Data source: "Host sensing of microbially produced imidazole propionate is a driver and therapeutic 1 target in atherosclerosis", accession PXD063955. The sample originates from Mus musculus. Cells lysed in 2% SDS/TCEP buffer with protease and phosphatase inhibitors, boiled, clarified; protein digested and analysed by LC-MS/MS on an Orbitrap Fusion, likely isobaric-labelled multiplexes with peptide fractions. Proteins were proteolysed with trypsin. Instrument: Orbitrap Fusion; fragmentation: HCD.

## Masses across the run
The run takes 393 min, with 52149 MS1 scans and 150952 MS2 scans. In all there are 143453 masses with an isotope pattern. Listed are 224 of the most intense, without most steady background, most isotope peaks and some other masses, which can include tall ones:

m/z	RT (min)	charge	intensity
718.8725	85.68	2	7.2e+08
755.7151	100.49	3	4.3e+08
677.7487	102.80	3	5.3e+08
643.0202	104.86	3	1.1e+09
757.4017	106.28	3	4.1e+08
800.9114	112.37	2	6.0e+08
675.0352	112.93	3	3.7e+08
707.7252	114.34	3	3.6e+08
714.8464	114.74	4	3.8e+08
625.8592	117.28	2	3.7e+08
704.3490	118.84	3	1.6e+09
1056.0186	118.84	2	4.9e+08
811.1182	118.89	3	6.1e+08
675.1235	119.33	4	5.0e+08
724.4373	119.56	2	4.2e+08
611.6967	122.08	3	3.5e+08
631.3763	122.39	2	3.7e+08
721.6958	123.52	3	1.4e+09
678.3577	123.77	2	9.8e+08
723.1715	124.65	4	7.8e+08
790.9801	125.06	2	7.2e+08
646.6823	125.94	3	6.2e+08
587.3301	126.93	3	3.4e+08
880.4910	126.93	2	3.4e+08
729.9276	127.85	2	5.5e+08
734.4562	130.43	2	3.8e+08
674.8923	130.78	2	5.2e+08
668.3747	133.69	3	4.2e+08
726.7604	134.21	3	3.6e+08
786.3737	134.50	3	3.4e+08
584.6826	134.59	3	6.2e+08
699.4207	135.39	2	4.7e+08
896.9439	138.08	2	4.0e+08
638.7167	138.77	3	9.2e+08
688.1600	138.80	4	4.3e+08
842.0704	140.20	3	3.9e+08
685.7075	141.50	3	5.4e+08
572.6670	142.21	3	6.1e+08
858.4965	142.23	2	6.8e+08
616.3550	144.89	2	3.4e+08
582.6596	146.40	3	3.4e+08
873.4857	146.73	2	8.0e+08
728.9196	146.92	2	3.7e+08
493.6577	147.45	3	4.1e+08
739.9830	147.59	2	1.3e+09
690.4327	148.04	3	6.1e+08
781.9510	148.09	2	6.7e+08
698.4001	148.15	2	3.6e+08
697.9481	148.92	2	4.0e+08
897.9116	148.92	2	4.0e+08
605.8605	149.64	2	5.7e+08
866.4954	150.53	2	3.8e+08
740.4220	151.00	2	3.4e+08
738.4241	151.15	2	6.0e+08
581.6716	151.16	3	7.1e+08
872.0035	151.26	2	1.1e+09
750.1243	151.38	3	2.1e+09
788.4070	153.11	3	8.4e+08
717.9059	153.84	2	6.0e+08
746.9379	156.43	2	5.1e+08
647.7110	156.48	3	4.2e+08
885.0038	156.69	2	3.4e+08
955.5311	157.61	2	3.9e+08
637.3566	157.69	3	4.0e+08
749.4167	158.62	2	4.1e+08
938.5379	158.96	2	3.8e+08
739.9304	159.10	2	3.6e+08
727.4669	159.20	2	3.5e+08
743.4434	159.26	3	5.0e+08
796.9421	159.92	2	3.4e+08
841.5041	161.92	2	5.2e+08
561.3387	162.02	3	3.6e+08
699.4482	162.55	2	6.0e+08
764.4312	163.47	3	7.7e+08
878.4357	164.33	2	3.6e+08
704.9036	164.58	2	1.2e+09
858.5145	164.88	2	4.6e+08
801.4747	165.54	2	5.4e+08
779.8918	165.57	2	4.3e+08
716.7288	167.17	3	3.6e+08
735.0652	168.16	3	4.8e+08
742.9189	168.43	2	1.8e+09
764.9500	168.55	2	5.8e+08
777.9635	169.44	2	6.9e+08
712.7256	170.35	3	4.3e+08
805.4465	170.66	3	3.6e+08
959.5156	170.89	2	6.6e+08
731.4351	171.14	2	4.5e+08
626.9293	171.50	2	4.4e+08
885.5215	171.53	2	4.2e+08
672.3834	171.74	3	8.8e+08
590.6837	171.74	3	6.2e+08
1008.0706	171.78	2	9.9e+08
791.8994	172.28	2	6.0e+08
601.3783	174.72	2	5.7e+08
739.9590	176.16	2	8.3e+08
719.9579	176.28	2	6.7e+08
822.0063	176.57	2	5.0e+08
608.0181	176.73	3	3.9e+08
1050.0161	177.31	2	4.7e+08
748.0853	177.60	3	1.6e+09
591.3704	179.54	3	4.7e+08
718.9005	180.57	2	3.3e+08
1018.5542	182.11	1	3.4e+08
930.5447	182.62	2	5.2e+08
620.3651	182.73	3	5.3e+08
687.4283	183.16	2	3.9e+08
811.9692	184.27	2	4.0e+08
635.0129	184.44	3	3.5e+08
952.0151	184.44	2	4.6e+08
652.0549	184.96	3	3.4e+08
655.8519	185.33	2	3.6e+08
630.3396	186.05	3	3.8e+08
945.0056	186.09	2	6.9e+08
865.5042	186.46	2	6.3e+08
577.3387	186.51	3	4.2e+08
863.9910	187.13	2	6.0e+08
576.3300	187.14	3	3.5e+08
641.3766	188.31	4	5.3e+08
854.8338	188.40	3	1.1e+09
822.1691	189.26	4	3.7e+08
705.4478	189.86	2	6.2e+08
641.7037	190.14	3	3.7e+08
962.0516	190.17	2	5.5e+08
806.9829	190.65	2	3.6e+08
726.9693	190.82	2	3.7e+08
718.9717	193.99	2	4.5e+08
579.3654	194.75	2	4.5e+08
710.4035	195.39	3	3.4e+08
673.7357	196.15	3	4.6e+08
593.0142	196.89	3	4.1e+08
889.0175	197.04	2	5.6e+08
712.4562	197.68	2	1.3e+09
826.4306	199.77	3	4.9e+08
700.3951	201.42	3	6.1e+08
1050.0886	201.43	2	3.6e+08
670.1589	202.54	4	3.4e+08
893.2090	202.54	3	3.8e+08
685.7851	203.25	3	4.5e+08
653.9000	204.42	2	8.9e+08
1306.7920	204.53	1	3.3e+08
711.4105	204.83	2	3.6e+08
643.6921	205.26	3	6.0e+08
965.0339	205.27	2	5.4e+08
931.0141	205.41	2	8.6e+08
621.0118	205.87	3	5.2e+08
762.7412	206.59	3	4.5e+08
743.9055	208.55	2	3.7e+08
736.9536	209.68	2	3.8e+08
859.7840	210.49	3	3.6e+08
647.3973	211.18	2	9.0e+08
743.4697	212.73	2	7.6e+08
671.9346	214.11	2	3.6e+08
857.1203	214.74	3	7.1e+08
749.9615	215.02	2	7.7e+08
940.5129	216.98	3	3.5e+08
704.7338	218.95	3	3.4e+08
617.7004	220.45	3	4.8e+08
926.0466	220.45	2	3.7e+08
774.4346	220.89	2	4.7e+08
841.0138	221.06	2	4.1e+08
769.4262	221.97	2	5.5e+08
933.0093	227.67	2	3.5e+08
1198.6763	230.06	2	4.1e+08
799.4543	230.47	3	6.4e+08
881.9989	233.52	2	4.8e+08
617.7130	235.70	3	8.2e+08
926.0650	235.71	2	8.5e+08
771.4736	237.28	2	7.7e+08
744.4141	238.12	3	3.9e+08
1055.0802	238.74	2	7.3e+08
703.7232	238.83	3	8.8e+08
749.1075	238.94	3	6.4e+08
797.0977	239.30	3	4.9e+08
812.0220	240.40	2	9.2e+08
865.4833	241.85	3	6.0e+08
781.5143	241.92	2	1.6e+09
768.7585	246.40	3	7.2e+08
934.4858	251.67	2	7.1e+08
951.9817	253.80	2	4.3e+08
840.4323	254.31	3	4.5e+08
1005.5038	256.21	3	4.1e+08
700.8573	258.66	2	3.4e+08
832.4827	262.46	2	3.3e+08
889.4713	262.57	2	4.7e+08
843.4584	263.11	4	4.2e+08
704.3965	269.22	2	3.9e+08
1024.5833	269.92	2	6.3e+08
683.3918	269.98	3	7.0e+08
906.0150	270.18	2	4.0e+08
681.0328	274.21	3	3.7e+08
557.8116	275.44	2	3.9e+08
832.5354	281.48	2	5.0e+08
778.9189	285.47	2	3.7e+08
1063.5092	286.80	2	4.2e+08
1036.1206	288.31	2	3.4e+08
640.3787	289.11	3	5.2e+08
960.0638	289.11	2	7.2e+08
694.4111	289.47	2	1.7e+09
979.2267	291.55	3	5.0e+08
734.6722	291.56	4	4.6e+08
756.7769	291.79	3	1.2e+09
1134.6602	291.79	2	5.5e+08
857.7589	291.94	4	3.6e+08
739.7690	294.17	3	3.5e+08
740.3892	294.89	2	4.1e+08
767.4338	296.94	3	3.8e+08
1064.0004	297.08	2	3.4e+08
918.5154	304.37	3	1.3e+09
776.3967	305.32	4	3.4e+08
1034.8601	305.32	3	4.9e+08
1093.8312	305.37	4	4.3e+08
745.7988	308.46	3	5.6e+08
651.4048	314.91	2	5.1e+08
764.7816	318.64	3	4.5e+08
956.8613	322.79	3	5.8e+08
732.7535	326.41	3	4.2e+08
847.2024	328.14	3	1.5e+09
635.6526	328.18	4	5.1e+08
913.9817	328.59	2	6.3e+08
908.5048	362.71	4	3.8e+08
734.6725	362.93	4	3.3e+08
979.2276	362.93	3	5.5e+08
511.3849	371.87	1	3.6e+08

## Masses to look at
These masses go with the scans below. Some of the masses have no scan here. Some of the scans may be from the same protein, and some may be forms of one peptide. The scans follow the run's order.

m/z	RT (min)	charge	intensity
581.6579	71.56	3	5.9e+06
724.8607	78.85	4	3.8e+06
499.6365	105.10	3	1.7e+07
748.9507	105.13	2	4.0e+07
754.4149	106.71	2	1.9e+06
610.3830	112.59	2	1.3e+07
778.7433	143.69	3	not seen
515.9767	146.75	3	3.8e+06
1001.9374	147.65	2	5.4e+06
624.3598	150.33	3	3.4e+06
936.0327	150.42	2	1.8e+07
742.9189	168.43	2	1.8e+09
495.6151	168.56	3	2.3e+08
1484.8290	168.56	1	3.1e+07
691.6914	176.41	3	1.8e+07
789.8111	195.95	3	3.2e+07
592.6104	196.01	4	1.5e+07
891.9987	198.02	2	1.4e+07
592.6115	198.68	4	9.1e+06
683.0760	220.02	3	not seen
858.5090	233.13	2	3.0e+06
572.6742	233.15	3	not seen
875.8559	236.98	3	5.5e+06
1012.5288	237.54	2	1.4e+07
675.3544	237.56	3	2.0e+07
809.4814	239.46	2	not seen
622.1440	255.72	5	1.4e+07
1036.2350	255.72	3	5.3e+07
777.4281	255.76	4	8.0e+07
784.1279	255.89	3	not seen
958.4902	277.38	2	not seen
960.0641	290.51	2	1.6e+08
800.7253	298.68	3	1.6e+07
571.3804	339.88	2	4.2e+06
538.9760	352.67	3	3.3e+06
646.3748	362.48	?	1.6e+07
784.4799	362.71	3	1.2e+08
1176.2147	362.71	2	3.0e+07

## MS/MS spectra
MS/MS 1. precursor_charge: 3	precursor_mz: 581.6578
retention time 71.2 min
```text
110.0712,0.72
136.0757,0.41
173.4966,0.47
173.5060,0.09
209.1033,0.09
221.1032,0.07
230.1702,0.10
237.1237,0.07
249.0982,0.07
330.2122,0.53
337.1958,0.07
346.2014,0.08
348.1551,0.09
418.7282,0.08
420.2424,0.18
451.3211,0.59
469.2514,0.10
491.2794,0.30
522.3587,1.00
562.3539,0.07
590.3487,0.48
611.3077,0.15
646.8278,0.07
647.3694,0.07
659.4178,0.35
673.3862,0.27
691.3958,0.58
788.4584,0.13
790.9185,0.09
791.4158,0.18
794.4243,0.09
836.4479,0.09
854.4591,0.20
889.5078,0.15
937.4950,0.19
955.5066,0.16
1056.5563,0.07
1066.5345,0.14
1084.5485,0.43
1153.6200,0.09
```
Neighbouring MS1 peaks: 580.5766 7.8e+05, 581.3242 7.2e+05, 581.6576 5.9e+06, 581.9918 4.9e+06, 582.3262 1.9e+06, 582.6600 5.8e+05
Likeliest peptide: (+304.21)-DAVTYTEHAK(+304.21) (confidence 0.99)
From: Histone H4 (H4c1, P62806)
Fragment annotation: 451.3211 y1, 522.3587 y2, 659.4178 y3, 330.2122 y3²⁺, 788.4584 y4, 889.5078 y5, 1153.6200 y7, 420.2424 b1, 491.2794 b2, 590.3487 b3, 691.3958 b4, 854.4591 b5, 955.5066 b6, 1084.5485 b7, 611.3077 b8²⁺, 646.8278 b9²⁺, 673.3862 b4-H2O, 836.4479 b5-H2O, 937.4950 b6-H2O, 1066.5345 b7-H2O, 562.3539 a3, 1056.5563 a7, 209.1033 internal-HA, 110.0712 imm H, 136.0757 imm Y

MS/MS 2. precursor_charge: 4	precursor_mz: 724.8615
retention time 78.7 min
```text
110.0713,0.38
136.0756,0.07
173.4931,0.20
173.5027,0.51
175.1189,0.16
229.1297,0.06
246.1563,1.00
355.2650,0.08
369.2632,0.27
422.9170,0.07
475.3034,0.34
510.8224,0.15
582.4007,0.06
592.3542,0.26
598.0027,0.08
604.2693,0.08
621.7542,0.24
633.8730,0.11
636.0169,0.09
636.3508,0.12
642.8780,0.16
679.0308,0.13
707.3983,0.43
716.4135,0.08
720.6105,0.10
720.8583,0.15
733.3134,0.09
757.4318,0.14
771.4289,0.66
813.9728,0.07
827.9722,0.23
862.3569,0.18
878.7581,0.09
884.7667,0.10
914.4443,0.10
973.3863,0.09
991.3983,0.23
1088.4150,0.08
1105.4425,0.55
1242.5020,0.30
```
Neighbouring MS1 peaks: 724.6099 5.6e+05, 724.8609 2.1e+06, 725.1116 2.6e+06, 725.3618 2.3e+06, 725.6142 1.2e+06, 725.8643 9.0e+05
Likeliest peptide: (+304.21)-K(+304.21)PDAYTEQLHNEEENEDAR (confidence 0.99)
From: Proton-transporting V-type ATPase complex assembly regulator TMEM9 (Tmem9, Q9CR23)
Fragment annotation: 175.1189 y1, 246.1563 y2, 604.2693 y5, 733.3134 y6, 862.3569 y7, 991.3983 y8, 1105.4425 y9, 1242.5020 y10, 621.7542 y10²⁺, 369.2632 b1²⁺, 475.3034 b3²⁺, 510.8224 b4²⁺, 592.3542 b5²⁺, 642.8780 b6²⁺, 707.3983 b7²⁺, 771.4289 b8²⁺, 827.9722 b9²⁺, 598.0027 b10³⁺, 636.0169 b11³⁺, 679.0308 b12³⁺, 229.1297 y2-NH3, 973.3863 y8-H2O, 1088.4150 y9-NH3, 633.8730 b6-H2O²⁺, 720.6105 precursor-NH3⁴⁺, 110.0713 imm H, 136.0756 imm Y, 636.3508 b11³⁺ iso1, 720.8583 precursor-NH3⁴⁺ iso1

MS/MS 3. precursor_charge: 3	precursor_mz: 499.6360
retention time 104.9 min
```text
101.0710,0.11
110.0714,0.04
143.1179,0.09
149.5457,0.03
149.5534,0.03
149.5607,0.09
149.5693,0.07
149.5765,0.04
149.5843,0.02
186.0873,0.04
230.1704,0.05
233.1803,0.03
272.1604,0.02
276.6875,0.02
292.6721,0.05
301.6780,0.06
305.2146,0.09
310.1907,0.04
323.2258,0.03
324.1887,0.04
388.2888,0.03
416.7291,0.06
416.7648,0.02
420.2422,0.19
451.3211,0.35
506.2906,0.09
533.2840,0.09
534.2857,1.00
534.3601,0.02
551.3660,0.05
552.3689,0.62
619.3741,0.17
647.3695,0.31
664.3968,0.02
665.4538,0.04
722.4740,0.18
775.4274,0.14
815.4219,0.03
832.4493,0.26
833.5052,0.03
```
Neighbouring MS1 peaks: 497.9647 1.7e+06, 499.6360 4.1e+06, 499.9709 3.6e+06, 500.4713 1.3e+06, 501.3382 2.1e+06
Likeliest peptide: (+304.21)-DNIQGITK(+304.21) (confidence 0.99)
From: Histone H4 (H4c1, P62806)
Fragment annotation: 451.3211 y1, 552.3689 y2, 276.6875 y2²⁺, 665.4538 y3, 722.4740 y4, 420.2422 b1, 534.2857 b2, 647.3695 b3, 775.4274 b4, 832.4493 b5, 534.3601 y2-H2O, 833.5052 y5-NH3, 416.7648 y5-H2O²⁺, 815.4219 b5-NH3, 506.2906 a2, 619.3741 a3, 186.0873 internal-QG, 272.1604 internal-GIT, 101.0710 imm Q, 305.2146 intact tag

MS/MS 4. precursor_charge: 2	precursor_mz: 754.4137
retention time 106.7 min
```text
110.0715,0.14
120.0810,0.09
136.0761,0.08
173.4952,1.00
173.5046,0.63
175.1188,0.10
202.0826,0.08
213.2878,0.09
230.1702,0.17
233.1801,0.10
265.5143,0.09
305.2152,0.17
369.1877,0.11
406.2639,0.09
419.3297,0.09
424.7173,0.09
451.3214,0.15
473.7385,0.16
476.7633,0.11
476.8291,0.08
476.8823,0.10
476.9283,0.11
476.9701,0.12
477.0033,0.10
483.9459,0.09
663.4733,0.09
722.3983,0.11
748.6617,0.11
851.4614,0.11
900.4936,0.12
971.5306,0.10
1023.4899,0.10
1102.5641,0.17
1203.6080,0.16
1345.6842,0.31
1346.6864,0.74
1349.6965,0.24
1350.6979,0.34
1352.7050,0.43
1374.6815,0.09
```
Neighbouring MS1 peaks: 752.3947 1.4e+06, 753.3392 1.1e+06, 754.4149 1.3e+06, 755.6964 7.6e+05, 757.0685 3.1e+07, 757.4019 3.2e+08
Likeliest peptide: (+304.21)-TMATAAASIGGPR (confidence 0.90)
From: Proton-transporting V-type ATPase complex assembly regulator TMEM9 (Tmem9, Q9CR23)
Fragment annotation: 175.1188 y1, 900.4936 y10, 971.5306 y11, 1102.5641 y12, 406.2639 b1, 851.4614 b6, 369.1877 y4-NH3, 305.2152 intact tag

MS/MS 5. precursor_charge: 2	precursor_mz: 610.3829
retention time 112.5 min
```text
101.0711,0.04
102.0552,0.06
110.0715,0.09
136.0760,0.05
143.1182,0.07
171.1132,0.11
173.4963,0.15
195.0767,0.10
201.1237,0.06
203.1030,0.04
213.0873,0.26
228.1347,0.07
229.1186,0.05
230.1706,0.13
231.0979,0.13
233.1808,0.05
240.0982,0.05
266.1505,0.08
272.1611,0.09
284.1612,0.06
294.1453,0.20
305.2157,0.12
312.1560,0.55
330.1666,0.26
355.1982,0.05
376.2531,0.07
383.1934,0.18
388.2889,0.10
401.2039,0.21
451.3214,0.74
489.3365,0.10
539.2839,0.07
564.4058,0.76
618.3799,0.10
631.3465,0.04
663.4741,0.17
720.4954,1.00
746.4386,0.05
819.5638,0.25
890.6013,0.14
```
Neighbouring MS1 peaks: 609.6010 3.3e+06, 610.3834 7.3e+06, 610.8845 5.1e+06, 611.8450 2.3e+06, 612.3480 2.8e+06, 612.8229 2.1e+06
Likeliest peptide: (+42.01)-SLLGSGVLK(+304.21) (confidence 0.99)
From: Uncharacterized protein (A230052G05Rik, Q8C546)
Fragment annotation: 451.3214 y1, 564.4058 y2, 663.4741 y3, 720.4954 y4, 539.2839 b6-H2O, 102.0552 a1, 143.1182 internal-LG-CO, 171.1132 internal-LG, 305.2157 intact tag

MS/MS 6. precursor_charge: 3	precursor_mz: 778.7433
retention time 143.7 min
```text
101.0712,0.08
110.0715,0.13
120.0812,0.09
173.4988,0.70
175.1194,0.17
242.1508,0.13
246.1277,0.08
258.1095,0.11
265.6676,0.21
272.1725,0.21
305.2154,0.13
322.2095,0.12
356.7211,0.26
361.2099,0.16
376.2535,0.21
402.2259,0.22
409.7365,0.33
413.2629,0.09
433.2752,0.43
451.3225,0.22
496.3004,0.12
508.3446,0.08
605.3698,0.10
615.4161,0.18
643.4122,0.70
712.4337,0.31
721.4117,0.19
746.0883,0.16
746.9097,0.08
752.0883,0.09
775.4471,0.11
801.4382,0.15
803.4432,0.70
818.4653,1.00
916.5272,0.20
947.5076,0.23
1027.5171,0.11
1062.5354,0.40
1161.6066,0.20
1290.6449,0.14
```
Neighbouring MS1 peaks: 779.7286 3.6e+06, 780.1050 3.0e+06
Likeliest peptide: (+304.21)-AGPLC(+57.02)LQEVDEPPQHALR (confidence 0.99)
From: Phosphatidylethanolamine-binding protein 1 (Pebp1, P70296)
Fragment annotation: 175.1194 y1, 496.3004 y4, 721.4117 y6, 361.2099 y6²⁺, 818.4653 y7, 409.7365 y7²⁺, 947.5076 y8, 1062.5354 y9, 1161.6066 y10, 1290.6449 y11, 376.2535 b1, 433.2752 b2, 643.4122 b4, 803.4432 b5, 916.5272 b6, 801.4382 y7-NH3, 615.4161 a4, 775.4471 a5, 242.1508 internal-LQ, 258.1095 internal-QE, 101.0712 imm Q, 110.0715 imm H, 305.2154 intact tag

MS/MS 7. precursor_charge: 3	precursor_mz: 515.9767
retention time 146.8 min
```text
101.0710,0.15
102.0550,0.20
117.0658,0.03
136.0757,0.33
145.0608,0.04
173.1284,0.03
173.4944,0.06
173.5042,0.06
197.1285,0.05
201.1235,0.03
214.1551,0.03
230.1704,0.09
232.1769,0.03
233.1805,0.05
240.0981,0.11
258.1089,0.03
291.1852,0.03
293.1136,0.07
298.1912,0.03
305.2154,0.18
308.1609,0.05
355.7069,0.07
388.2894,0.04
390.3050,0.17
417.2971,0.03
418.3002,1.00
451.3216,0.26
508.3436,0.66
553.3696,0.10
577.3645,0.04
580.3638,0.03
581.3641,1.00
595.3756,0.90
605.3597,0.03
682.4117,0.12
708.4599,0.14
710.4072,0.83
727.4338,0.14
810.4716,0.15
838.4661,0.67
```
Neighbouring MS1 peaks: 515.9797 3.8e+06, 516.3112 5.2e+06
Likeliest peptide: (+304.21)-LYEQLSGK(+304.21) (confidence 0.99)
From: Phosphatidylethanolamine-binding protein 1 (Pebp1, P70296)
Fragment annotation: 451.3216 y1, 508.3436 y2, 595.3756 y3, 298.1912 y3²⁺, 708.4599 y4, 418.3002 b1, 581.3641 b2, 710.4072 b3, 838.4661 b4, 577.3645 y3-H2O, 390.3050 a1, 553.3696 a2, 682.4117 a3, 810.4716 a4, 117.0658 internal-SG-CO, 145.0608 internal-SG, 173.1284 internal-LS-CO, 201.1235 internal-LS, 240.0981 internal-EQ-H2O, 258.1089 internal-EQ, 293.1136 internal-YE, 101.0710 imm Q, 102.0550 imm E, 136.0757 imm Y, 305.2154 intact tag

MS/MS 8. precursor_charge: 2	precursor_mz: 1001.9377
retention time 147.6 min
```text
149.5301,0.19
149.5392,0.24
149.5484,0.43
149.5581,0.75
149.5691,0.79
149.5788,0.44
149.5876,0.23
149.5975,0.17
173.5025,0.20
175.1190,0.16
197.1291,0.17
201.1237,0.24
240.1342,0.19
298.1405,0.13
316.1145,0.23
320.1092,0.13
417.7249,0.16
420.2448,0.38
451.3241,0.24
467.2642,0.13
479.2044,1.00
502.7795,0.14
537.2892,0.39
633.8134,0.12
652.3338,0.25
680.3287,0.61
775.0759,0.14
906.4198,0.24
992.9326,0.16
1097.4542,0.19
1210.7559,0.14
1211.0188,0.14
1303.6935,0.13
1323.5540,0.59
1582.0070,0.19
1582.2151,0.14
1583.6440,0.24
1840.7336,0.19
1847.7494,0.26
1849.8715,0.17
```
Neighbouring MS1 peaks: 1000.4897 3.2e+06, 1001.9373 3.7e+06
Likeliest peptide: (+304.21)-DMEPEMVC(+57.02)IDSC(+57.02)GR (confidence 0.90)
From: Exosome complex component RRP40 (Exosc3, Q7TQK4)
Fragment annotation: 175.1190 y1, 479.2044 y4, 1097.4542 y9, 1323.5540 y11, 1583.6440 y13, 420.2448 b1, 680.3287 b3, 906.4198 b5, 652.3338 a3, 992.9326 precursor-H2O²⁺

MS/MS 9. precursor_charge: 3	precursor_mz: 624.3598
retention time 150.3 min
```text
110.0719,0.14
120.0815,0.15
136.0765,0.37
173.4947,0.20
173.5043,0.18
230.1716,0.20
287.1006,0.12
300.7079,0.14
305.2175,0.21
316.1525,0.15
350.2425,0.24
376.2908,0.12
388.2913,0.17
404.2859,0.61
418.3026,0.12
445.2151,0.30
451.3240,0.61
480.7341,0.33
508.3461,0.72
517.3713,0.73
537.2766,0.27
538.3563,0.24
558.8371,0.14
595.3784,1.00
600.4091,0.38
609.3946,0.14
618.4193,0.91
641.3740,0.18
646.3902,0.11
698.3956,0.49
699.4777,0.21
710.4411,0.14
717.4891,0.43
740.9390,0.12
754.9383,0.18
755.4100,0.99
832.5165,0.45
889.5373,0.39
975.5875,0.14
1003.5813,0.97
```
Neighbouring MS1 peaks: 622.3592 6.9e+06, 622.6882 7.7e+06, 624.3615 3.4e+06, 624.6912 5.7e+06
Likeliest peptide: (+304.21)-VITVDGNIC(+57.02)SGK(+304.21) (confidence 0.99)
From: NADH dehydrogenase [ubiquinone] 1 alpha subcomplex subunit 10, mitochondrial (Ndufa10, Q99LC3)
Fragment annotation: 451.3240 y1, 508.3461 y2, 595.3784 y3, 755.4100 y4, 404.2859 b1, 517.3713 b2, 618.4193 b3, 717.4891 b4, 832.5165 b5, 889.5373 b6, 1003.5813 b7, 600.4091 b3-H2O, 699.4777 b4-H2O, 376.2908 a1, 975.5875 a7, 287.1006 internal-DGN, 316.1525 internal-TVD, 305.2175 intact tag

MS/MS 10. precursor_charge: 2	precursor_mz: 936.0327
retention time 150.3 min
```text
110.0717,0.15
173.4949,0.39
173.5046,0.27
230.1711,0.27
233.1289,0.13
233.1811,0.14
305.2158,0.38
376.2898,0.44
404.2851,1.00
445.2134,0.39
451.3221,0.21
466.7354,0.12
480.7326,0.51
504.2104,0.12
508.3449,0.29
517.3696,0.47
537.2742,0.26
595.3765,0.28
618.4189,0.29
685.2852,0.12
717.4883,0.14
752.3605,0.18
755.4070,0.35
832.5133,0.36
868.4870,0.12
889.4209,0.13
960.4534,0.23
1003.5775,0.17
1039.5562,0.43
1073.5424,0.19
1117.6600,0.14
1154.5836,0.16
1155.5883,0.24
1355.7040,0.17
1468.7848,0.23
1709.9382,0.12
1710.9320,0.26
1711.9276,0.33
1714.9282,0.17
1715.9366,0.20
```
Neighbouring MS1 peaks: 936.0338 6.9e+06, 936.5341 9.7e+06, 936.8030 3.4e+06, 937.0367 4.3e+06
Same neutral mass as scan 9, at another charge and at about the same time. Shared peaks include scan 9's b3, b4, b5, b7, y1, y2, y3 and y4.
Likeliest peptide: (+304.21)-VITVDGNIC(+57.02)SGK(+304.21) (confidence 0.99)
From: NADH dehydrogenase [ubiquinone] 1 alpha subcomplex subunit 10, mitochondrial (Ndufa10, Q99LC3)
Fragment annotation: 451.3221 y1, 508.3449 y2, 595.3765 y3, 755.4070 y4, 868.4870 y5, 1039.5562 y7, 1154.5836 y8, 404.2851 b1, 517.3696 b2, 618.4189 b3, 717.4883 b4, 832.5133 b5, 1003.5775 b7, 376.2898 a1, 305.2158 intact tag

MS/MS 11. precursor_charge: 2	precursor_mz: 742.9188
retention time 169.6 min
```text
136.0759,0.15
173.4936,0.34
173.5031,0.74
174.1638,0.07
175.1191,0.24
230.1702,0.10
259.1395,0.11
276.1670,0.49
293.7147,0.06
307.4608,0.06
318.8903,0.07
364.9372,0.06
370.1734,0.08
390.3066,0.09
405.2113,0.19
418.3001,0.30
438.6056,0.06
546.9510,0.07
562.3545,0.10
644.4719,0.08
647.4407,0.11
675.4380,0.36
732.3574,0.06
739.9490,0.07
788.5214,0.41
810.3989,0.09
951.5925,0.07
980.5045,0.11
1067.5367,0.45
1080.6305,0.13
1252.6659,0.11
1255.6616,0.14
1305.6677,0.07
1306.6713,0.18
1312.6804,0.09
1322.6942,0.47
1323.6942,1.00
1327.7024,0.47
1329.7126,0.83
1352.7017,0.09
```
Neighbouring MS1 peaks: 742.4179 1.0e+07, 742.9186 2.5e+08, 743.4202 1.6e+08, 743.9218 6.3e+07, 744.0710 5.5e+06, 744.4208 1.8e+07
Likeliest peptide: (+304.21)-ISGLIYEETR (confidence 0.99)
From: Histone H4 (H4c1, P62806)
Fragment annotation: 175.1191 y1, 276.1670 y2, 405.2113 y3, 810.3989 y6, 980.5045 y8, 1067.5367 y9, 418.3001 b1, 562.3545 b3, 675.4380 b4, 788.5214 b5, 951.5925 b6, 1080.6305 b7, 259.1395 y2-NH3, 390.3066 a1, 647.4407 a4, 136.0759 imm Y

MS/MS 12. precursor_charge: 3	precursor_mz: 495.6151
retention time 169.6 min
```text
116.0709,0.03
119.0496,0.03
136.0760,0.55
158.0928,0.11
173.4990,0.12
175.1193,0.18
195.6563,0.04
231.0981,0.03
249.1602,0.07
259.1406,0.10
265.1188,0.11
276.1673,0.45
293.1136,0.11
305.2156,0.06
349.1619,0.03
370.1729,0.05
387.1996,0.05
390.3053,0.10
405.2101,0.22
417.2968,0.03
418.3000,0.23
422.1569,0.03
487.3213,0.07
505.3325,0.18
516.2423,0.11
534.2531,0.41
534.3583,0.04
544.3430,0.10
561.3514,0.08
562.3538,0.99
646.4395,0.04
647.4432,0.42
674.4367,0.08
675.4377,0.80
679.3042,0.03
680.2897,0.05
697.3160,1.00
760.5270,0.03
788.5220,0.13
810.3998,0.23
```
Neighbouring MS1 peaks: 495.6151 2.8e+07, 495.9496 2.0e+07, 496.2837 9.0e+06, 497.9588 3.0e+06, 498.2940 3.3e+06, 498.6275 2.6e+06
The same neutral mass as scan 11, in a different charge state and at about the same time. Shared peaks include that scan's b1, b3, b4, b5, y1, y2, y3 and y6.
Likeliest peptide: (+304.21)-ISGLIYEETR (confidence 0.99)
From: Histone H4 (H4c1, P62806)
Fragment annotation: 175.1193 y1, 276.1673 y2, 405.2101 y3, 534.2531 y4, 697.3160 y5, 349.1619 y5²⁺, 810.3998 y6, 418.3000 b1, 505.3325 b2, 562.3538 b3, 675.4377 b4, 788.5220 b5, 158.0928 y1-NH3, 259.1406 y2-NH3, 387.1996 y3-H2O, 516.2423 y4-H2O, 679.3042 y5-H2O, 680.2897 y5-NH3, 487.3213 b2-H2O, 544.3430 b3-H2O, 390.3053 a1, 534.3583 a3, 647.4432 a4, 760.5270 a5, 231.0981 internal-ET, 265.1188 internal-YE-CO, 293.1136 internal-YE, 422.1569 internal-YEE, 136.0760 imm Y, 305.2156 intact tag

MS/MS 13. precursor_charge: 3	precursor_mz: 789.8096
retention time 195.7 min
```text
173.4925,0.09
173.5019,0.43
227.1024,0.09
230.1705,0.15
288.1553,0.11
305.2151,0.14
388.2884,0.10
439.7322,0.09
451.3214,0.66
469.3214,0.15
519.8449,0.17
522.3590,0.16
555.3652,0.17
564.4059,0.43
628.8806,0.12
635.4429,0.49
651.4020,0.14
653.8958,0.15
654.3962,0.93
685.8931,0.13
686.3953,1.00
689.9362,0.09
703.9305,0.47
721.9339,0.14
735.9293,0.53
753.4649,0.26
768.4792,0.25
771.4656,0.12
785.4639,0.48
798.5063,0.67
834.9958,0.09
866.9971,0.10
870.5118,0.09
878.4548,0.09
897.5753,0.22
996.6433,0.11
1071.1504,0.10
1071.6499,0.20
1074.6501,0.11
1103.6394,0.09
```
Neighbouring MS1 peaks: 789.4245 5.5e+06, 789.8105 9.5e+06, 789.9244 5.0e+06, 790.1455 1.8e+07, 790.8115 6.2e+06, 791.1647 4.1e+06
Likeliest peptide: (+304.21)-K(+304.21)TVTAM(+15.99)DVVYALK(+304.21) (confidence 0.99)
From: Histone H4 (H4c1, P62806)
Fragment annotation: 451.3214 y1, 564.4059 y2, 635.4429 y3, 798.5063 y4, 897.5753 y5, 996.6433 y6, 469.3214 b3²⁺, 519.8449 b4²⁺, 555.3652 b5²⁺, 628.8806 b6²⁺, 686.3953 b7²⁺, 735.9293 b8²⁺, 785.4639 b9²⁺, 866.9971 b10²⁺, 768.4792 precursor-CH4SO³⁺, 305.2151 intact tag

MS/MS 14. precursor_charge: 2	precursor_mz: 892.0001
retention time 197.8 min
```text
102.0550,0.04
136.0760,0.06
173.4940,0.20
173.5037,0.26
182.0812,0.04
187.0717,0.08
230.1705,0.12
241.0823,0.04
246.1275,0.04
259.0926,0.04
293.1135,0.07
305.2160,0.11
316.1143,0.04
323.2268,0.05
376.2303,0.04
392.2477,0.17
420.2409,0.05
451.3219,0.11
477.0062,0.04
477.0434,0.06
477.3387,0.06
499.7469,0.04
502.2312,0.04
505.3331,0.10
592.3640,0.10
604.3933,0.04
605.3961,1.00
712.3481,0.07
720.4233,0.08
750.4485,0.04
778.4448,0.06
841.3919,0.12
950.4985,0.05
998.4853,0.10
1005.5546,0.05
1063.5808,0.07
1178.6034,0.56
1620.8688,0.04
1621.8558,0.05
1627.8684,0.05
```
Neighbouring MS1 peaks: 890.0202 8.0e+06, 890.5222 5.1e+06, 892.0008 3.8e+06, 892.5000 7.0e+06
Likeliest peptide: (+304.21)-SISWDGLDPGK(+304.21) (confidence 0.99)
From: Phosphatidylethanolamine-binding protein 1 (Pebp1, P70296) (or a close relative)
Fragment annotation: 451.3219 y1, 605.3961 y3, 720.4233 y4, 1005.5546 y7, 392.2477 b1, 505.3331 b2, 592.3640 b3, 778.4448 b4, 950.4985 b6, 1063.5808 b7, 1178.6034 b8, 477.3387 a2, 750.4485 a4, 502.2312 internal-ISWD, 305.2160 intact tag

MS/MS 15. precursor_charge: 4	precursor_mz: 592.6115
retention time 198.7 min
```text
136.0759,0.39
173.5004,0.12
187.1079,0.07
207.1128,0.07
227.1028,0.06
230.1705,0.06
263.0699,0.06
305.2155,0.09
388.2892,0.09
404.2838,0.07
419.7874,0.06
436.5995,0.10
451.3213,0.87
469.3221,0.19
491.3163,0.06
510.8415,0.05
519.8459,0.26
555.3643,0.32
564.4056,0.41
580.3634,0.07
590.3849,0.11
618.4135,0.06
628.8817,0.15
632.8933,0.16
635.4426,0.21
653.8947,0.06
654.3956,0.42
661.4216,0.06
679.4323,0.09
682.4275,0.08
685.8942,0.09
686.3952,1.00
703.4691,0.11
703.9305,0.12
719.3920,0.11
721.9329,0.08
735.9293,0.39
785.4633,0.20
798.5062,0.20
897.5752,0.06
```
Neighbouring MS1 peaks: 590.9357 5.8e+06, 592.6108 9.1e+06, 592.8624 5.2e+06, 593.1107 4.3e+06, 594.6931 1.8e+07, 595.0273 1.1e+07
Same neutral mass as scan 13, in a different charge state, but 3 min later. Shared peaks include that scan's b7²⁺, b8²⁺, b9²⁺, y1, y2, y3, y4 and y5.
Likeliest peptide: (+304.21)-K(+304.21)TVTAM(+15.99)DVVYALK(+304.21) (confidence 0.99)
From: Histone H4 (H4c1, P62806)
Fragment annotation: 451.3213 y1, 564.4056 y2, 635.4426 y3, 798.5062 y4, 897.5752 y5, 419.7874 b2²⁺, 469.3221 b3²⁺, 519.8459 b4²⁺, 555.3643 b5²⁺, 628.8817 b6²⁺, 686.3952 b7²⁺, 735.9293 b8²⁺, 785.4633 b9²⁺, 618.4135 y3-NH3, 510.8415 b4-H2O²⁺, 263.0699 internal-M(+15.99)D, 136.0759 imm Y, 305.2155 intact tag

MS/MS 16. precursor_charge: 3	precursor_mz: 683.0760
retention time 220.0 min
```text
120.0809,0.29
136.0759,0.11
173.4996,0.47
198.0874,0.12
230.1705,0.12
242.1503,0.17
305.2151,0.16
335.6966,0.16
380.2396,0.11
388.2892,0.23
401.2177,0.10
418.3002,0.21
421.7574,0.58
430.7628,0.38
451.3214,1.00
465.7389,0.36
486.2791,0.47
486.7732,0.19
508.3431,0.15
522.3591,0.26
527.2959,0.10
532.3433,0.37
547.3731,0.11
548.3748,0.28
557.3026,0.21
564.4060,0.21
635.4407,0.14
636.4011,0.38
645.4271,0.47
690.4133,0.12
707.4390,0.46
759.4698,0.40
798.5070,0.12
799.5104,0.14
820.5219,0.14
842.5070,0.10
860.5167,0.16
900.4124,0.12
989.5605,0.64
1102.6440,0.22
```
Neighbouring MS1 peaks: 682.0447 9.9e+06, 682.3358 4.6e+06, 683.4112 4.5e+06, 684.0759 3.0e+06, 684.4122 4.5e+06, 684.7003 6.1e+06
Likeliest peptide: K(+304.21)TVTAMDVVYALK(+304.21) (confidence 0.40); or (+304.21)-KTVTAMDVVYALK(+304.21) (confidence 0.30)
From: Histone H4 (H4c1, P62806), if the peptide is right
Fragment annotation (best match): 451.3214 y1, 564.4060 y2, 635.4407 y3, 798.5070 y4, 547.3731 y2-NH3, 136.0759 imm Y, 305.2151 intact tag

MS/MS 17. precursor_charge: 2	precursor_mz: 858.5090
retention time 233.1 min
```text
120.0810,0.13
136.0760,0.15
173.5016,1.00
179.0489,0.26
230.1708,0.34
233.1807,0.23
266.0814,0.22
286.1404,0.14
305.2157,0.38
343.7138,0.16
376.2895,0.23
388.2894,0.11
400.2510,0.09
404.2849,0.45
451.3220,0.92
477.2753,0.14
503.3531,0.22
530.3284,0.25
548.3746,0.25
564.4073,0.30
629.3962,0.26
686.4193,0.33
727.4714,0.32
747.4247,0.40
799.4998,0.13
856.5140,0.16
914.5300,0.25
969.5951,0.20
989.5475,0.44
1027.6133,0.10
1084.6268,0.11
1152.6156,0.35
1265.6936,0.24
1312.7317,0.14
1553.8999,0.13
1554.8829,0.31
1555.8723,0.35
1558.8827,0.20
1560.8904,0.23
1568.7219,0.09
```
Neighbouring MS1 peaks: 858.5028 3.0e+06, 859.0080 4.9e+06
Likeliest peptide: (+304.21)-VVEDIEYLK(+304.21) (confidence 0.99)
From: NADH dehydrogenase [ubiquinone] 1 alpha subcomplex subunit 10, mitochondrial (Ndufa10, Q99LC3)
Fragment annotation: 451.3220 y1, 564.4073 y2, 727.4714 y3, 856.5140 y4, 969.5951 y5, 1084.6268 y6, 1312.7317 y8, 404.2849 b1, 503.3531 b2, 747.4247 b4, 989.5475 b6, 1152.6156 b7, 1265.6936 b8, 376.2895 a1, 136.0760 imm Y, 305.2157 intact tag

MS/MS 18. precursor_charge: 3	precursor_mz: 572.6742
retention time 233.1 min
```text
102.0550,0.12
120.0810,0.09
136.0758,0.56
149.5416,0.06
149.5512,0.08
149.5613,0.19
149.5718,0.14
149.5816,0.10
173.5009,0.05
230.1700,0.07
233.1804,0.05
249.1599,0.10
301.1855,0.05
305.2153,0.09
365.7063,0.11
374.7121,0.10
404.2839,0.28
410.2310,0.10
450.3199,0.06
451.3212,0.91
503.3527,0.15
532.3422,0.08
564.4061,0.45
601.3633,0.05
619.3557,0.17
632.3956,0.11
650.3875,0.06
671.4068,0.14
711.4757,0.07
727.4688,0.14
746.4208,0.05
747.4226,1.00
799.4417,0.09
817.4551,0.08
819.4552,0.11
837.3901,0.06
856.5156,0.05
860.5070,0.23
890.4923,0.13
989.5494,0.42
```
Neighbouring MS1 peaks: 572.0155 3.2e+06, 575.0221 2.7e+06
Same neutral mass as scan 17, in a different charge state and at about the same time. Shared peaks include that scan's b1, b2, b4, b6, y1, y2, y3 and y4.
Likeliest peptide: (+304.21)-VVEDIEYLK(+304.21) (confidence 0.99)
From: NADH dehydrogenase [ubiquinone] 1 alpha subcomplex subunit 10, mitochondrial (Ndufa10, Q99LC3)
Fragment annotation: 451.3212 y1, 564.4061 y2, 727.4688 y3, 856.5156 y4, 404.2839 b1, 503.3527 b2, 632.3956 b3, 747.4226 b4, 860.5070 b5, 989.5494 b6, 102.0550 imm E, 136.0758 imm Y, 305.2153 intact tag
Likely co-fragmented peptide: (+304.21)-VGASEAALFLK(+304.21) (3+, m/z 572.02): 532.3422 b3, 711.4757 y3, 819.4552 b6, 890.4923 b7

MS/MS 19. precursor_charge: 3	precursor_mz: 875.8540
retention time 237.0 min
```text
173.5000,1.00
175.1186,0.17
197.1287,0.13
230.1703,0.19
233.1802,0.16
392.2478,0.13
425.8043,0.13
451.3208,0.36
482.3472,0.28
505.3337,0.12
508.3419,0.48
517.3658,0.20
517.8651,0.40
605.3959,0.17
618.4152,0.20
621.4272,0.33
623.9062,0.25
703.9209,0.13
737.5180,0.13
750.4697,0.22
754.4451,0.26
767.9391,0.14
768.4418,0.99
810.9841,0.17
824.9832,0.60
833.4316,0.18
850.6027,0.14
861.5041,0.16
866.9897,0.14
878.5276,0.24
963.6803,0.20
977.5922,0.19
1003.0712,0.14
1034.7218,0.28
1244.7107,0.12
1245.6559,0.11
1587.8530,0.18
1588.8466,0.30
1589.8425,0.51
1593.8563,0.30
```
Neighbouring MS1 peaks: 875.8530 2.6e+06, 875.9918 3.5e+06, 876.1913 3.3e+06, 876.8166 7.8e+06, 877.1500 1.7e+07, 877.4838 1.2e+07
Likeliest peptide: (+304.21)-K(+304.21)LLAPDC(+57.02)EIVQELGK(+304.21) (confidence 0.99)
From: Exosome complex component RRP40 (Exosc3, Q7TQK4)
Fragment annotation: 451.3208 y1, 508.3419 y2, 621.4272 y3, 750.4697 y4, 878.5276 y5, 977.5922 y6, 737.5180 b1, 850.6027 b2, 425.8043 b2²⁺, 963.6803 b3, 482.3472 b3²⁺, 1034.7218 b4, 517.8651 b4²⁺, 623.9062 b6²⁺, 703.9209 b7²⁺, 768.4418 b8²⁺, 824.9832 b9²⁺, 1003.0712 b12²⁺, 861.5041 y5-NH3

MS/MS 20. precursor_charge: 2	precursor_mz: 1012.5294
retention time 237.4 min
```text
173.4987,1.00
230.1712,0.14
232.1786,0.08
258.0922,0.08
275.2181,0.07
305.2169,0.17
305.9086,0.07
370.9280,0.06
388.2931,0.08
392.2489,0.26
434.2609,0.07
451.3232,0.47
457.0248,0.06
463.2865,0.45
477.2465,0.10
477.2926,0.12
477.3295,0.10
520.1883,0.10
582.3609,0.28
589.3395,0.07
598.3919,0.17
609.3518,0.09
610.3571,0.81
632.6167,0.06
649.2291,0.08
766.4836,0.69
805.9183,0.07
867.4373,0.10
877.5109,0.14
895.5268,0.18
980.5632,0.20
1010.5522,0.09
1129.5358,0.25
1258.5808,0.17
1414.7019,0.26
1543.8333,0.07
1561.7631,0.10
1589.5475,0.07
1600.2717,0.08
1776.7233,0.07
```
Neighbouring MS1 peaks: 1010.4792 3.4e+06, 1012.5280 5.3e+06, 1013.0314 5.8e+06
Likeliest peptide: (+304.21)-SAFPC(+57.02)FDEPAFK(+304.21) (confidence 0.99)
From: Leucyl-cystinyl aminopeptidase (Lnpep, Q8C129)
Fragment annotation: 451.3232 y1, 598.3919 y2, 766.4836 y4, 895.5268 y5, 1010.5522 y6, 1414.7019 y9, 392.2489 b1, 463.2865 b2, 610.3571 b3, 867.4373 b5, 1129.5358 b7, 1258.5808 b8, 877.5109 y5-H2O, 582.3609 a3, 258.0922 internal-PC(+57.02), 520.1883 internal-PC(+57.02)FD, 649.2291 internal-PC(+57.02)FDE, 305.2169 intact tag

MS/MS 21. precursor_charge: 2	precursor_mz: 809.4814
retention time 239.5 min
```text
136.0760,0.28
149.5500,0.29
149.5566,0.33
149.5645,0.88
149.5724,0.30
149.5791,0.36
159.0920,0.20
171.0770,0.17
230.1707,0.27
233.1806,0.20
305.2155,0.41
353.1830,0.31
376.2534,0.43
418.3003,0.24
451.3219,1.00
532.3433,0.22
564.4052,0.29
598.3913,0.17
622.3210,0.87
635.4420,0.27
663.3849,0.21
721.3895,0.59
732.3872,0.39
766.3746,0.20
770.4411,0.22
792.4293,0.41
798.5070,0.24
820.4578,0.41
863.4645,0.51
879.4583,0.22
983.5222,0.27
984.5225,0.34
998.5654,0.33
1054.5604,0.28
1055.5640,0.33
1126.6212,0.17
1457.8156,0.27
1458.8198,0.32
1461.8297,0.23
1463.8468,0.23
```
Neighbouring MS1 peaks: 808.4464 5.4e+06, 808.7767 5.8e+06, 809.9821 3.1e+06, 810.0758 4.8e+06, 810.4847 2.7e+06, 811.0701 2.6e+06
Against scan 13, the neutral mass is about 749.46 Da lighter. Recurring here: scan 13's y1, y2, y3 and y4.
Likeliest peptide: (+304.21)-AMDVVYALK(+304.21) (confidence 0.99)
From: Histone H4 (H4c1, P62806)
Fragment annotation: 451.3219 y1, 564.4052 y2, 635.4420 y3, 798.5070 y4, 376.2534 b1, 622.3210 b3, 721.3895 b4, 820.4578 b5, 983.5222 b6, 1054.5604 b7, 136.0760 imm Y, 305.2155 intact tag, 1055.5640 b7 iso1

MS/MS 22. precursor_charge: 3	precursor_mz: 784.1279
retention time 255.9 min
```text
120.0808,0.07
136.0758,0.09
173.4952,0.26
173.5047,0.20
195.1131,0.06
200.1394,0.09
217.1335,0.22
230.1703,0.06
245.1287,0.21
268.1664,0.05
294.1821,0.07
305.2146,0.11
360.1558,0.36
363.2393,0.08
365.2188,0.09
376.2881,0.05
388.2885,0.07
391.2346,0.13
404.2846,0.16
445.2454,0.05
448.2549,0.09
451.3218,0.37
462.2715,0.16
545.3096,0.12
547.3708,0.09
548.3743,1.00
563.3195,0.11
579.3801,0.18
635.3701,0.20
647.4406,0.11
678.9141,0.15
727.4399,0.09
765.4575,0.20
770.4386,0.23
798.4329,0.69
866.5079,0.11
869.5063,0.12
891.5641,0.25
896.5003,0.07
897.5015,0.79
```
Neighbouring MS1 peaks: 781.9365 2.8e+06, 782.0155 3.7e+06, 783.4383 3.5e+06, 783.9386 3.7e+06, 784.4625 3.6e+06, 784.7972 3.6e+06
Likeliest peptide: not identified

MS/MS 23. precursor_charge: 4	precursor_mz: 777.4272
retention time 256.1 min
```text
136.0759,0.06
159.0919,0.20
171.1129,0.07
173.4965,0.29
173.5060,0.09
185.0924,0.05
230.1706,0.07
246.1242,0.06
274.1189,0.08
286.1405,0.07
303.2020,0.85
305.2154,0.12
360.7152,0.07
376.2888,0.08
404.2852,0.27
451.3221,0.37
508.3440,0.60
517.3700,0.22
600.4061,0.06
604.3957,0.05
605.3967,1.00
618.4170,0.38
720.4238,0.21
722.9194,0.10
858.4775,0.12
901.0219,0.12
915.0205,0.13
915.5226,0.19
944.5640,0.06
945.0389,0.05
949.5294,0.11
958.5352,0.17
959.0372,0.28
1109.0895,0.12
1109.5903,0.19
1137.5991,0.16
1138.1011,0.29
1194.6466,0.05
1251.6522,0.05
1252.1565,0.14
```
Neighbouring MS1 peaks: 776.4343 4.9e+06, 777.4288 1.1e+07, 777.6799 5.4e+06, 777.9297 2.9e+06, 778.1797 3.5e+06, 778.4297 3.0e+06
Compared with scan 14, this peptide measures about 1323.69 Da heavier. Recurring here: that scan's y1, y3 and y4.
Likeliest peptide: (+304.21)-VLTPTQVMNRPSSISWDGLDPGK(+304.21) (confidence 0.99)
From: Phosphatidylethanolamine-binding protein 1 (Pebp1, P70296)
Fragment annotation: 451.3221 y1, 508.3440 y2, 605.3967 y3, 303.2020 y3²⁺, 720.4238 y4, 360.7152 y4²⁺, 404.2852 b1, 517.3700 b2, 618.4170 b3, 722.9194 b10²⁺, 858.4775 b13²⁺, 915.0205 b14²⁺, 958.5352 b15²⁺, 1109.0895 b17²⁺, 1137.5991 b18²⁺, 1251.6522 b20²⁺, 600.4061 b3-H2O, 949.5294 b15-H2O²⁺, 376.2888 a1, 171.1129 internal-GL, 185.0924 internal-PS, 246.1242 internal-SW-CO, 274.1189 internal-SW, 286.1405 internal-DGL, 159.0919 imm W, 305.2154 intact tag, 915.5226 b14²⁺ iso1, 959.0372 b15²⁺ iso1, 1109.5903 b17²⁺ iso1, 1138.1011 b18²⁺ iso1, 1252.1565 b20²⁺ iso1

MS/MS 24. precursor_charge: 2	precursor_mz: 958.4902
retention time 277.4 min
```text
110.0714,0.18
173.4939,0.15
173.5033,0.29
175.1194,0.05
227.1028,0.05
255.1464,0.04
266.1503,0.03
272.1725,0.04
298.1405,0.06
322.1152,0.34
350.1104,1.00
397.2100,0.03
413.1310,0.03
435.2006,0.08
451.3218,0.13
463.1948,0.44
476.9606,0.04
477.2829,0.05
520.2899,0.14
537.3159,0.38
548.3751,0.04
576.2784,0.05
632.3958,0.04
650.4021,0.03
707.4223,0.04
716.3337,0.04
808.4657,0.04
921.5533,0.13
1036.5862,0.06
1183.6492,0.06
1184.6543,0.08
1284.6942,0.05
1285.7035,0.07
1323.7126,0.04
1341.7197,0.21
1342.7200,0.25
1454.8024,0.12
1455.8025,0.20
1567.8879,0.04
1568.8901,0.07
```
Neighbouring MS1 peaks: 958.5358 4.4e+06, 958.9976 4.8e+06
Likeliest peptide: no confident match

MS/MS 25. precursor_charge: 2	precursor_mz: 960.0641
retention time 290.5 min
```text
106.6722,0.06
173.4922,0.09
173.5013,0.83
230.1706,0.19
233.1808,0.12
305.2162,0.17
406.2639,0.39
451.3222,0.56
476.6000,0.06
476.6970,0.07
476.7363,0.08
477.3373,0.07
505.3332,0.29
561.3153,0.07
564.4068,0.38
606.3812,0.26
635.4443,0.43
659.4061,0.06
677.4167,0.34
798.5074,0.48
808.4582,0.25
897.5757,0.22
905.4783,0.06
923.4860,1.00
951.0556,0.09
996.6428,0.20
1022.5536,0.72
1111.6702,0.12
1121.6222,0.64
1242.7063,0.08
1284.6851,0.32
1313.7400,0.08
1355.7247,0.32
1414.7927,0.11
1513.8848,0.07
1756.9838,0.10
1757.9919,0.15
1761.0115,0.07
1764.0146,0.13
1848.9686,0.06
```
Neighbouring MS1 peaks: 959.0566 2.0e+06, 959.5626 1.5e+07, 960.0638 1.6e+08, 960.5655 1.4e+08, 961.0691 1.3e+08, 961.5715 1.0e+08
Against scan 21, the neutral mass is about 301.17 Da heavier. Recurring here: that scan's y1, y2, y3 and y4. Shifted by that mass: that scan's b1 to 677.4167 (b4 here), b3 to 923.4860 (b6 here), b4 to 1022.5536 (b7 here), b5 to 1121.6222 (b8 here), b6 to 1284.6851 (b9 here).
Likeliest peptide: (+304.21)-TVTAMDVVYALK(+304.21) (confidence 0.99)
From: Histone H4 (H4c1, P62806)
Fragment annotation: 451.3222 y1, 564.4068 y2, 635.4443 y3, 798.5074 y4, 897.5757 y5, 996.6428 y6, 1111.6702 y7, 1242.7063 y8, 1313.7400 y9, 1414.7927 y10, 406.2639 b1, 505.3332 b2, 606.3812 b3, 677.4167 b4, 808.4582 b5, 923.4860 b6, 1022.5536 b7, 1121.6222 b8, 1284.6851 b9, 1355.7247 b10, 659.4061 b4-H2O, 905.4783 b6-H2O, 477.3373 a2, 951.0556 precursor-H2O²⁺, 305.2162 intact tag

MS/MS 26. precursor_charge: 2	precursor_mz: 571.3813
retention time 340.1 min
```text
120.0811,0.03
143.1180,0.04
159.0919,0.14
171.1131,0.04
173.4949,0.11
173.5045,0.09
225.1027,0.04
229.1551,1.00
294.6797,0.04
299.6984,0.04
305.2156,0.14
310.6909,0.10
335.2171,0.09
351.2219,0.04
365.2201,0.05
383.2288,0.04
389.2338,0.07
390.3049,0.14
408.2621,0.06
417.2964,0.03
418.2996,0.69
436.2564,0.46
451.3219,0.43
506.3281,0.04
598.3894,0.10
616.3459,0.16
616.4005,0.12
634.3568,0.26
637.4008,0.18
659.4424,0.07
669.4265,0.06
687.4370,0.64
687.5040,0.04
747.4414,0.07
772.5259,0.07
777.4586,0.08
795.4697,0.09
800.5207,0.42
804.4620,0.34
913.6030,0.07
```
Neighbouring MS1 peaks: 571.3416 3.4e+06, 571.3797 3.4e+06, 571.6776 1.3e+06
Likeliest peptide: (+304.21)-LPTAIIPL (confidence 0.98)
From: Leucyl-cystinyl aminopeptidase (Lnpep, Q8C129)
Fragment annotation: 229.1551 y2, 418.2996 b1, 616.4005 b3, 687.4370 b4, 800.5207 b5, 913.6030 b6, 598.3894 b3-H2O, 669.4265 b4-H2O, 390.3049 a1, 659.4424 a4, 772.5259 a5, 383.2288 internal-PTAI, 305.2156 intact tag

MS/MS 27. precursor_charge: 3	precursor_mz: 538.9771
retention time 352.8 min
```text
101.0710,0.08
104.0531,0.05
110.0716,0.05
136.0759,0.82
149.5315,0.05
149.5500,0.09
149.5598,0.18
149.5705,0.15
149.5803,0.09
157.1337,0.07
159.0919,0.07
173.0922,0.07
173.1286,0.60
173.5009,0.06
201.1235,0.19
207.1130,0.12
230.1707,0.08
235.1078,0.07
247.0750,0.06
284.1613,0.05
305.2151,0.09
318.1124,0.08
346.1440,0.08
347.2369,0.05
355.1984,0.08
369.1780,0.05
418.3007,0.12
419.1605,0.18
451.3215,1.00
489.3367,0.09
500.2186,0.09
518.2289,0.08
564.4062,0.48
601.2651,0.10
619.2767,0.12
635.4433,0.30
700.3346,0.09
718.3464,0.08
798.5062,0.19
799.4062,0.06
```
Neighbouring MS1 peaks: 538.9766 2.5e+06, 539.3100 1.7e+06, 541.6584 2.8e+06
Against scan 25, the neutral mass is about 304.20 Da lighter. The peaks in common include that scan's y1, y2, y3 and y4. Shifted by that mass: scan 25's b2 to 201.1235, b6 to 619.2767, b7 to 718.3464.
Likeliest peptide: TVTAMDVVYALK(+304.21) (confidence 0.99)
From: Histone H4 (H4c1, P62806)
Fragment annotation: 451.3215 y1, 564.4062 y2, 635.4433 y3, 798.5062 y4, 201.1235 b2, 619.2767 b6, 718.3464 b7, 284.1613 b3-H2O, 355.1984 b4-H2O, 601.2651 b6-H2O, 700.3346 b7-H2O, 799.4062 b8-H2O, 173.1286 a2, 173.0922 internal-TA, 207.1130 internal-YA-CO, 235.1078 internal-YA, 247.0750 internal-MD, 318.1124 internal-AMD, 346.1440 internal-MDV, 419.1605 internal-TAMD, 104.0531 imm M, 136.0759 imm Y, 305.2151 intact tag

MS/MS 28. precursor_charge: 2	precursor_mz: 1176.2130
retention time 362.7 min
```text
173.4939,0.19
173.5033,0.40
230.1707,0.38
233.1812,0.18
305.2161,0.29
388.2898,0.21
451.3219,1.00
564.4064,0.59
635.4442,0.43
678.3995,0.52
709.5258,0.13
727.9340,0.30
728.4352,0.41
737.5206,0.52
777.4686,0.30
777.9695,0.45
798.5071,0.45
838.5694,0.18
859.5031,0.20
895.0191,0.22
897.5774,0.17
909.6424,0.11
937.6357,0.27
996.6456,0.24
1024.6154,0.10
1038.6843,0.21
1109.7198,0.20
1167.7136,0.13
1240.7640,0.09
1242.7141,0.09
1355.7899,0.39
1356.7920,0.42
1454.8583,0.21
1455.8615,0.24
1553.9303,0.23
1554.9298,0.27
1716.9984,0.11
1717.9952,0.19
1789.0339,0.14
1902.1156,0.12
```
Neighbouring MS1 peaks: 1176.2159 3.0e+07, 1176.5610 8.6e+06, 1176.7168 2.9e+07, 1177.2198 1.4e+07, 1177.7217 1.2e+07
Compared with scan 13, the neutral mass is about 16.00 Da lighter. The peaks in common include that scan's y1, y2, y3, y4, y5 and y6. Shifted by that mass, divided by the ion's charge: that scan's b7²⁺ to 678.3995, b8²⁺ to 727.9340, b9²⁺ to 777.4686.
Likeliest peptide: (+304.21)-K(+304.21)TVTAMDVVYALK(+304.21) (confidence 0.99)
From: Histone H4 (H4c1, P62806)
Fragment annotation: 451.3219 y1, 564.4064 y2, 635.4442 y3, 798.5071 y4, 897.5774 y5, 996.6456 y6, 1242.7141 y8, 737.5206 b1, 838.5694 b2, 937.6357 b3, 1038.6843 b4, 1109.7198 b5, 1240.7640 b6, 1355.7899 b7, 678.3995 b7²⁺, 1454.8583 b8, 727.9340 b8²⁺, 1553.9303 b9, 777.4686 b9²⁺, 1716.9984 b10, 709.5258 a1, 909.6424 a3, 1167.7136 precursor-NH3²⁺, 305.2161 intact tag, 728.4352 b8²⁺ iso1, 777.9695 b9²⁺ iso1, 1356.7920 b7 iso1, 1455.8615 b8 iso1, 1554.9298 b9 iso1, 1717.9952 b10 iso1

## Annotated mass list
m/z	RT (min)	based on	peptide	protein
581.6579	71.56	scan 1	(+304.21)-DAVTYTEHAK(+304.21)	H4c1
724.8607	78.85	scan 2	(+304.21)-K(+304.21)PDAYTEQLHNEEENEDAR	Tmem9
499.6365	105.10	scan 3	(+304.21)-DNIQGITK(+304.21)	H4c1
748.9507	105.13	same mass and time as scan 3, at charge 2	(+304.21)-DNIQGITK(+304.21)	H4c1
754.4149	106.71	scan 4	(+304.21)-TMATAAASIGGPR	Tmem9
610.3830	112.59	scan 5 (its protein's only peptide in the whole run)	(+42.01)-SLLGSGVLK(+304.21)	Uncharacterized protein (Q8C546) (rests on one peptide)
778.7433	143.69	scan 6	(+304.21)-AGPLC(+57.02)LQEVDEPPQHALR	Pebp1
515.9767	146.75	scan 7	(+304.21)-LYEQLSGK(+304.21)	Pebp1
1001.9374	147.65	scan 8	(+304.21)-DMEPEMVC(+57.02)IDSC(+57.02)GR	Exosc3
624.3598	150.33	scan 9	(+304.21)-VITVDGNIC(+57.02)SGK(+304.21)	Ndufa10
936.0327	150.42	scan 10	(+304.21)-VITVDGNIC(+57.02)SGK(+304.21)	Ndufa10
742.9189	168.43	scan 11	(+304.21)-ISGLIYEETR	H4c1
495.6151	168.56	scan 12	(+304.21)-ISGLIYEETR	H4c1
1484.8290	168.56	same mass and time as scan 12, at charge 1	(+304.21)-ISGLIYEETR	H4c1
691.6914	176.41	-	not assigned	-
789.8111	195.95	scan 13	(+304.21)-K(+304.21)TVTAM(+15.99)DVVYALK(+304.21)	H4c1
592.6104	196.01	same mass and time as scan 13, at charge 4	(+304.21)-K(+304.21)TVTAM(+15.99)DVVYALK(+304.21)	H4c1
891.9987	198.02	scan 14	(+304.21)-SISWDGLDPGK(+304.21)	Pebp1 (or a close relative)
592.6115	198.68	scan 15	(+304.21)-K(+304.21)TVTAM(+15.99)DVVYALK(+304.21)	H4c1
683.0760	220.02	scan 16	K(+304.21)TVTAMDVVYALK(+304.21) (only a guess)	H4c1, if the peptide is right
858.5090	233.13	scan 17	(+304.21)-VVEDIEYLK(+304.21)	Ndufa10
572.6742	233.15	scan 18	(+304.21)-VVEDIEYLK(+304.21)	Ndufa10
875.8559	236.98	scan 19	(+304.21)-K(+304.21)LLAPDC(+57.02)EIVQELGK(+304.21)	Exosc3
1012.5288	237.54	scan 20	(+304.21)-SAFPC(+57.02)FDEPAFK(+304.21)	Lnpep
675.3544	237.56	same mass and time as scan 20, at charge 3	(+304.21)-SAFPC(+57.02)FDEPAFK(+304.21)	Lnpep
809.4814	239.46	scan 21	(+304.21)-AMDVVYALK(+304.21)	H4c1
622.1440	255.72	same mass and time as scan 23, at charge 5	(+304.21)-VLTPTQVMNRPSSISWDGLDPGK(+304.21)	Pebp1
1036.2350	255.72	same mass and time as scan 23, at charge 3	(+304.21)-VLTPTQVMNRPSSISWDGLDPGK(+304.21)	Pebp1
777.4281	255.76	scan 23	(+304.21)-VLTPTQVMNRPSSISWDGLDPGK(+304.21)	Pebp1
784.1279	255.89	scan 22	not assigned	-
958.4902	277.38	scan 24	not assigned	-
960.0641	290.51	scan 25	(+304.21)-TVTAMDVVYALK(+304.21)	H4c1
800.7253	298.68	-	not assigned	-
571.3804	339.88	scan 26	(+304.21)-LPTAIIPL	Lnpep
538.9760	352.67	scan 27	TVTAMDVVYALK(+304.21)	H4c1
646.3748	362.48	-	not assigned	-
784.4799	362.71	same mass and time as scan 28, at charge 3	(+304.21)-K(+304.21)TVTAMDVVYALK(+304.21)	H4c1
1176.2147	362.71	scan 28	(+304.21)-K(+304.21)TVTAMDVVYALK(+304.21)	H4c1

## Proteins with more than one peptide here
- Scans 1, 3, 11, 12, 13, 15, 21, 25, 27 and 28: 6 peptides of Histone H4 (H4c1, P62806). These scans cover residues 25-32, 47-56, 69-78 and 80-92 of its 103 residues. Scan 16 may belong here too.
- Scans 2 and 4: 2 peptides of Proton-transporting V-type ATPase complex assembly regulator TMEM9 (Tmem9, Q9CR23). These scans cover residues 118-149 of its 183 residues.
- Scans 6, 7, 14 and 23: 4 peptides of Phosphatidylethanolamine-binding protein 1 (Pebp1, P70296). These scans cover residues 9-26, 40-62 and 180-187 of its 187 residues. 1 of the peptides could also come from a close relative.
- Scans 8 and 19: 2 peptides of Exosome complex component RRP40 (Exosc3, Q7TQK4). These scans cover residues 172-185 and 208-222 of its 274 residues.
- Scans 9, 10, 17 and 18: 2 peptides of NADH dehydrogenase [ubiquinone] 1 alpha subcomplex subunit 10, mitochondrial (Ndufa10, Q99LC3). These scans cover residues 59-70 and 269-277 of its 355 residues.
- Scans 20 and 26: 2 peptides of Leucyl-cystinyl aminopeptidase (Lnpep, Q8C129). These scans cover residues 168-175 and 301-312 of its 1025 residues.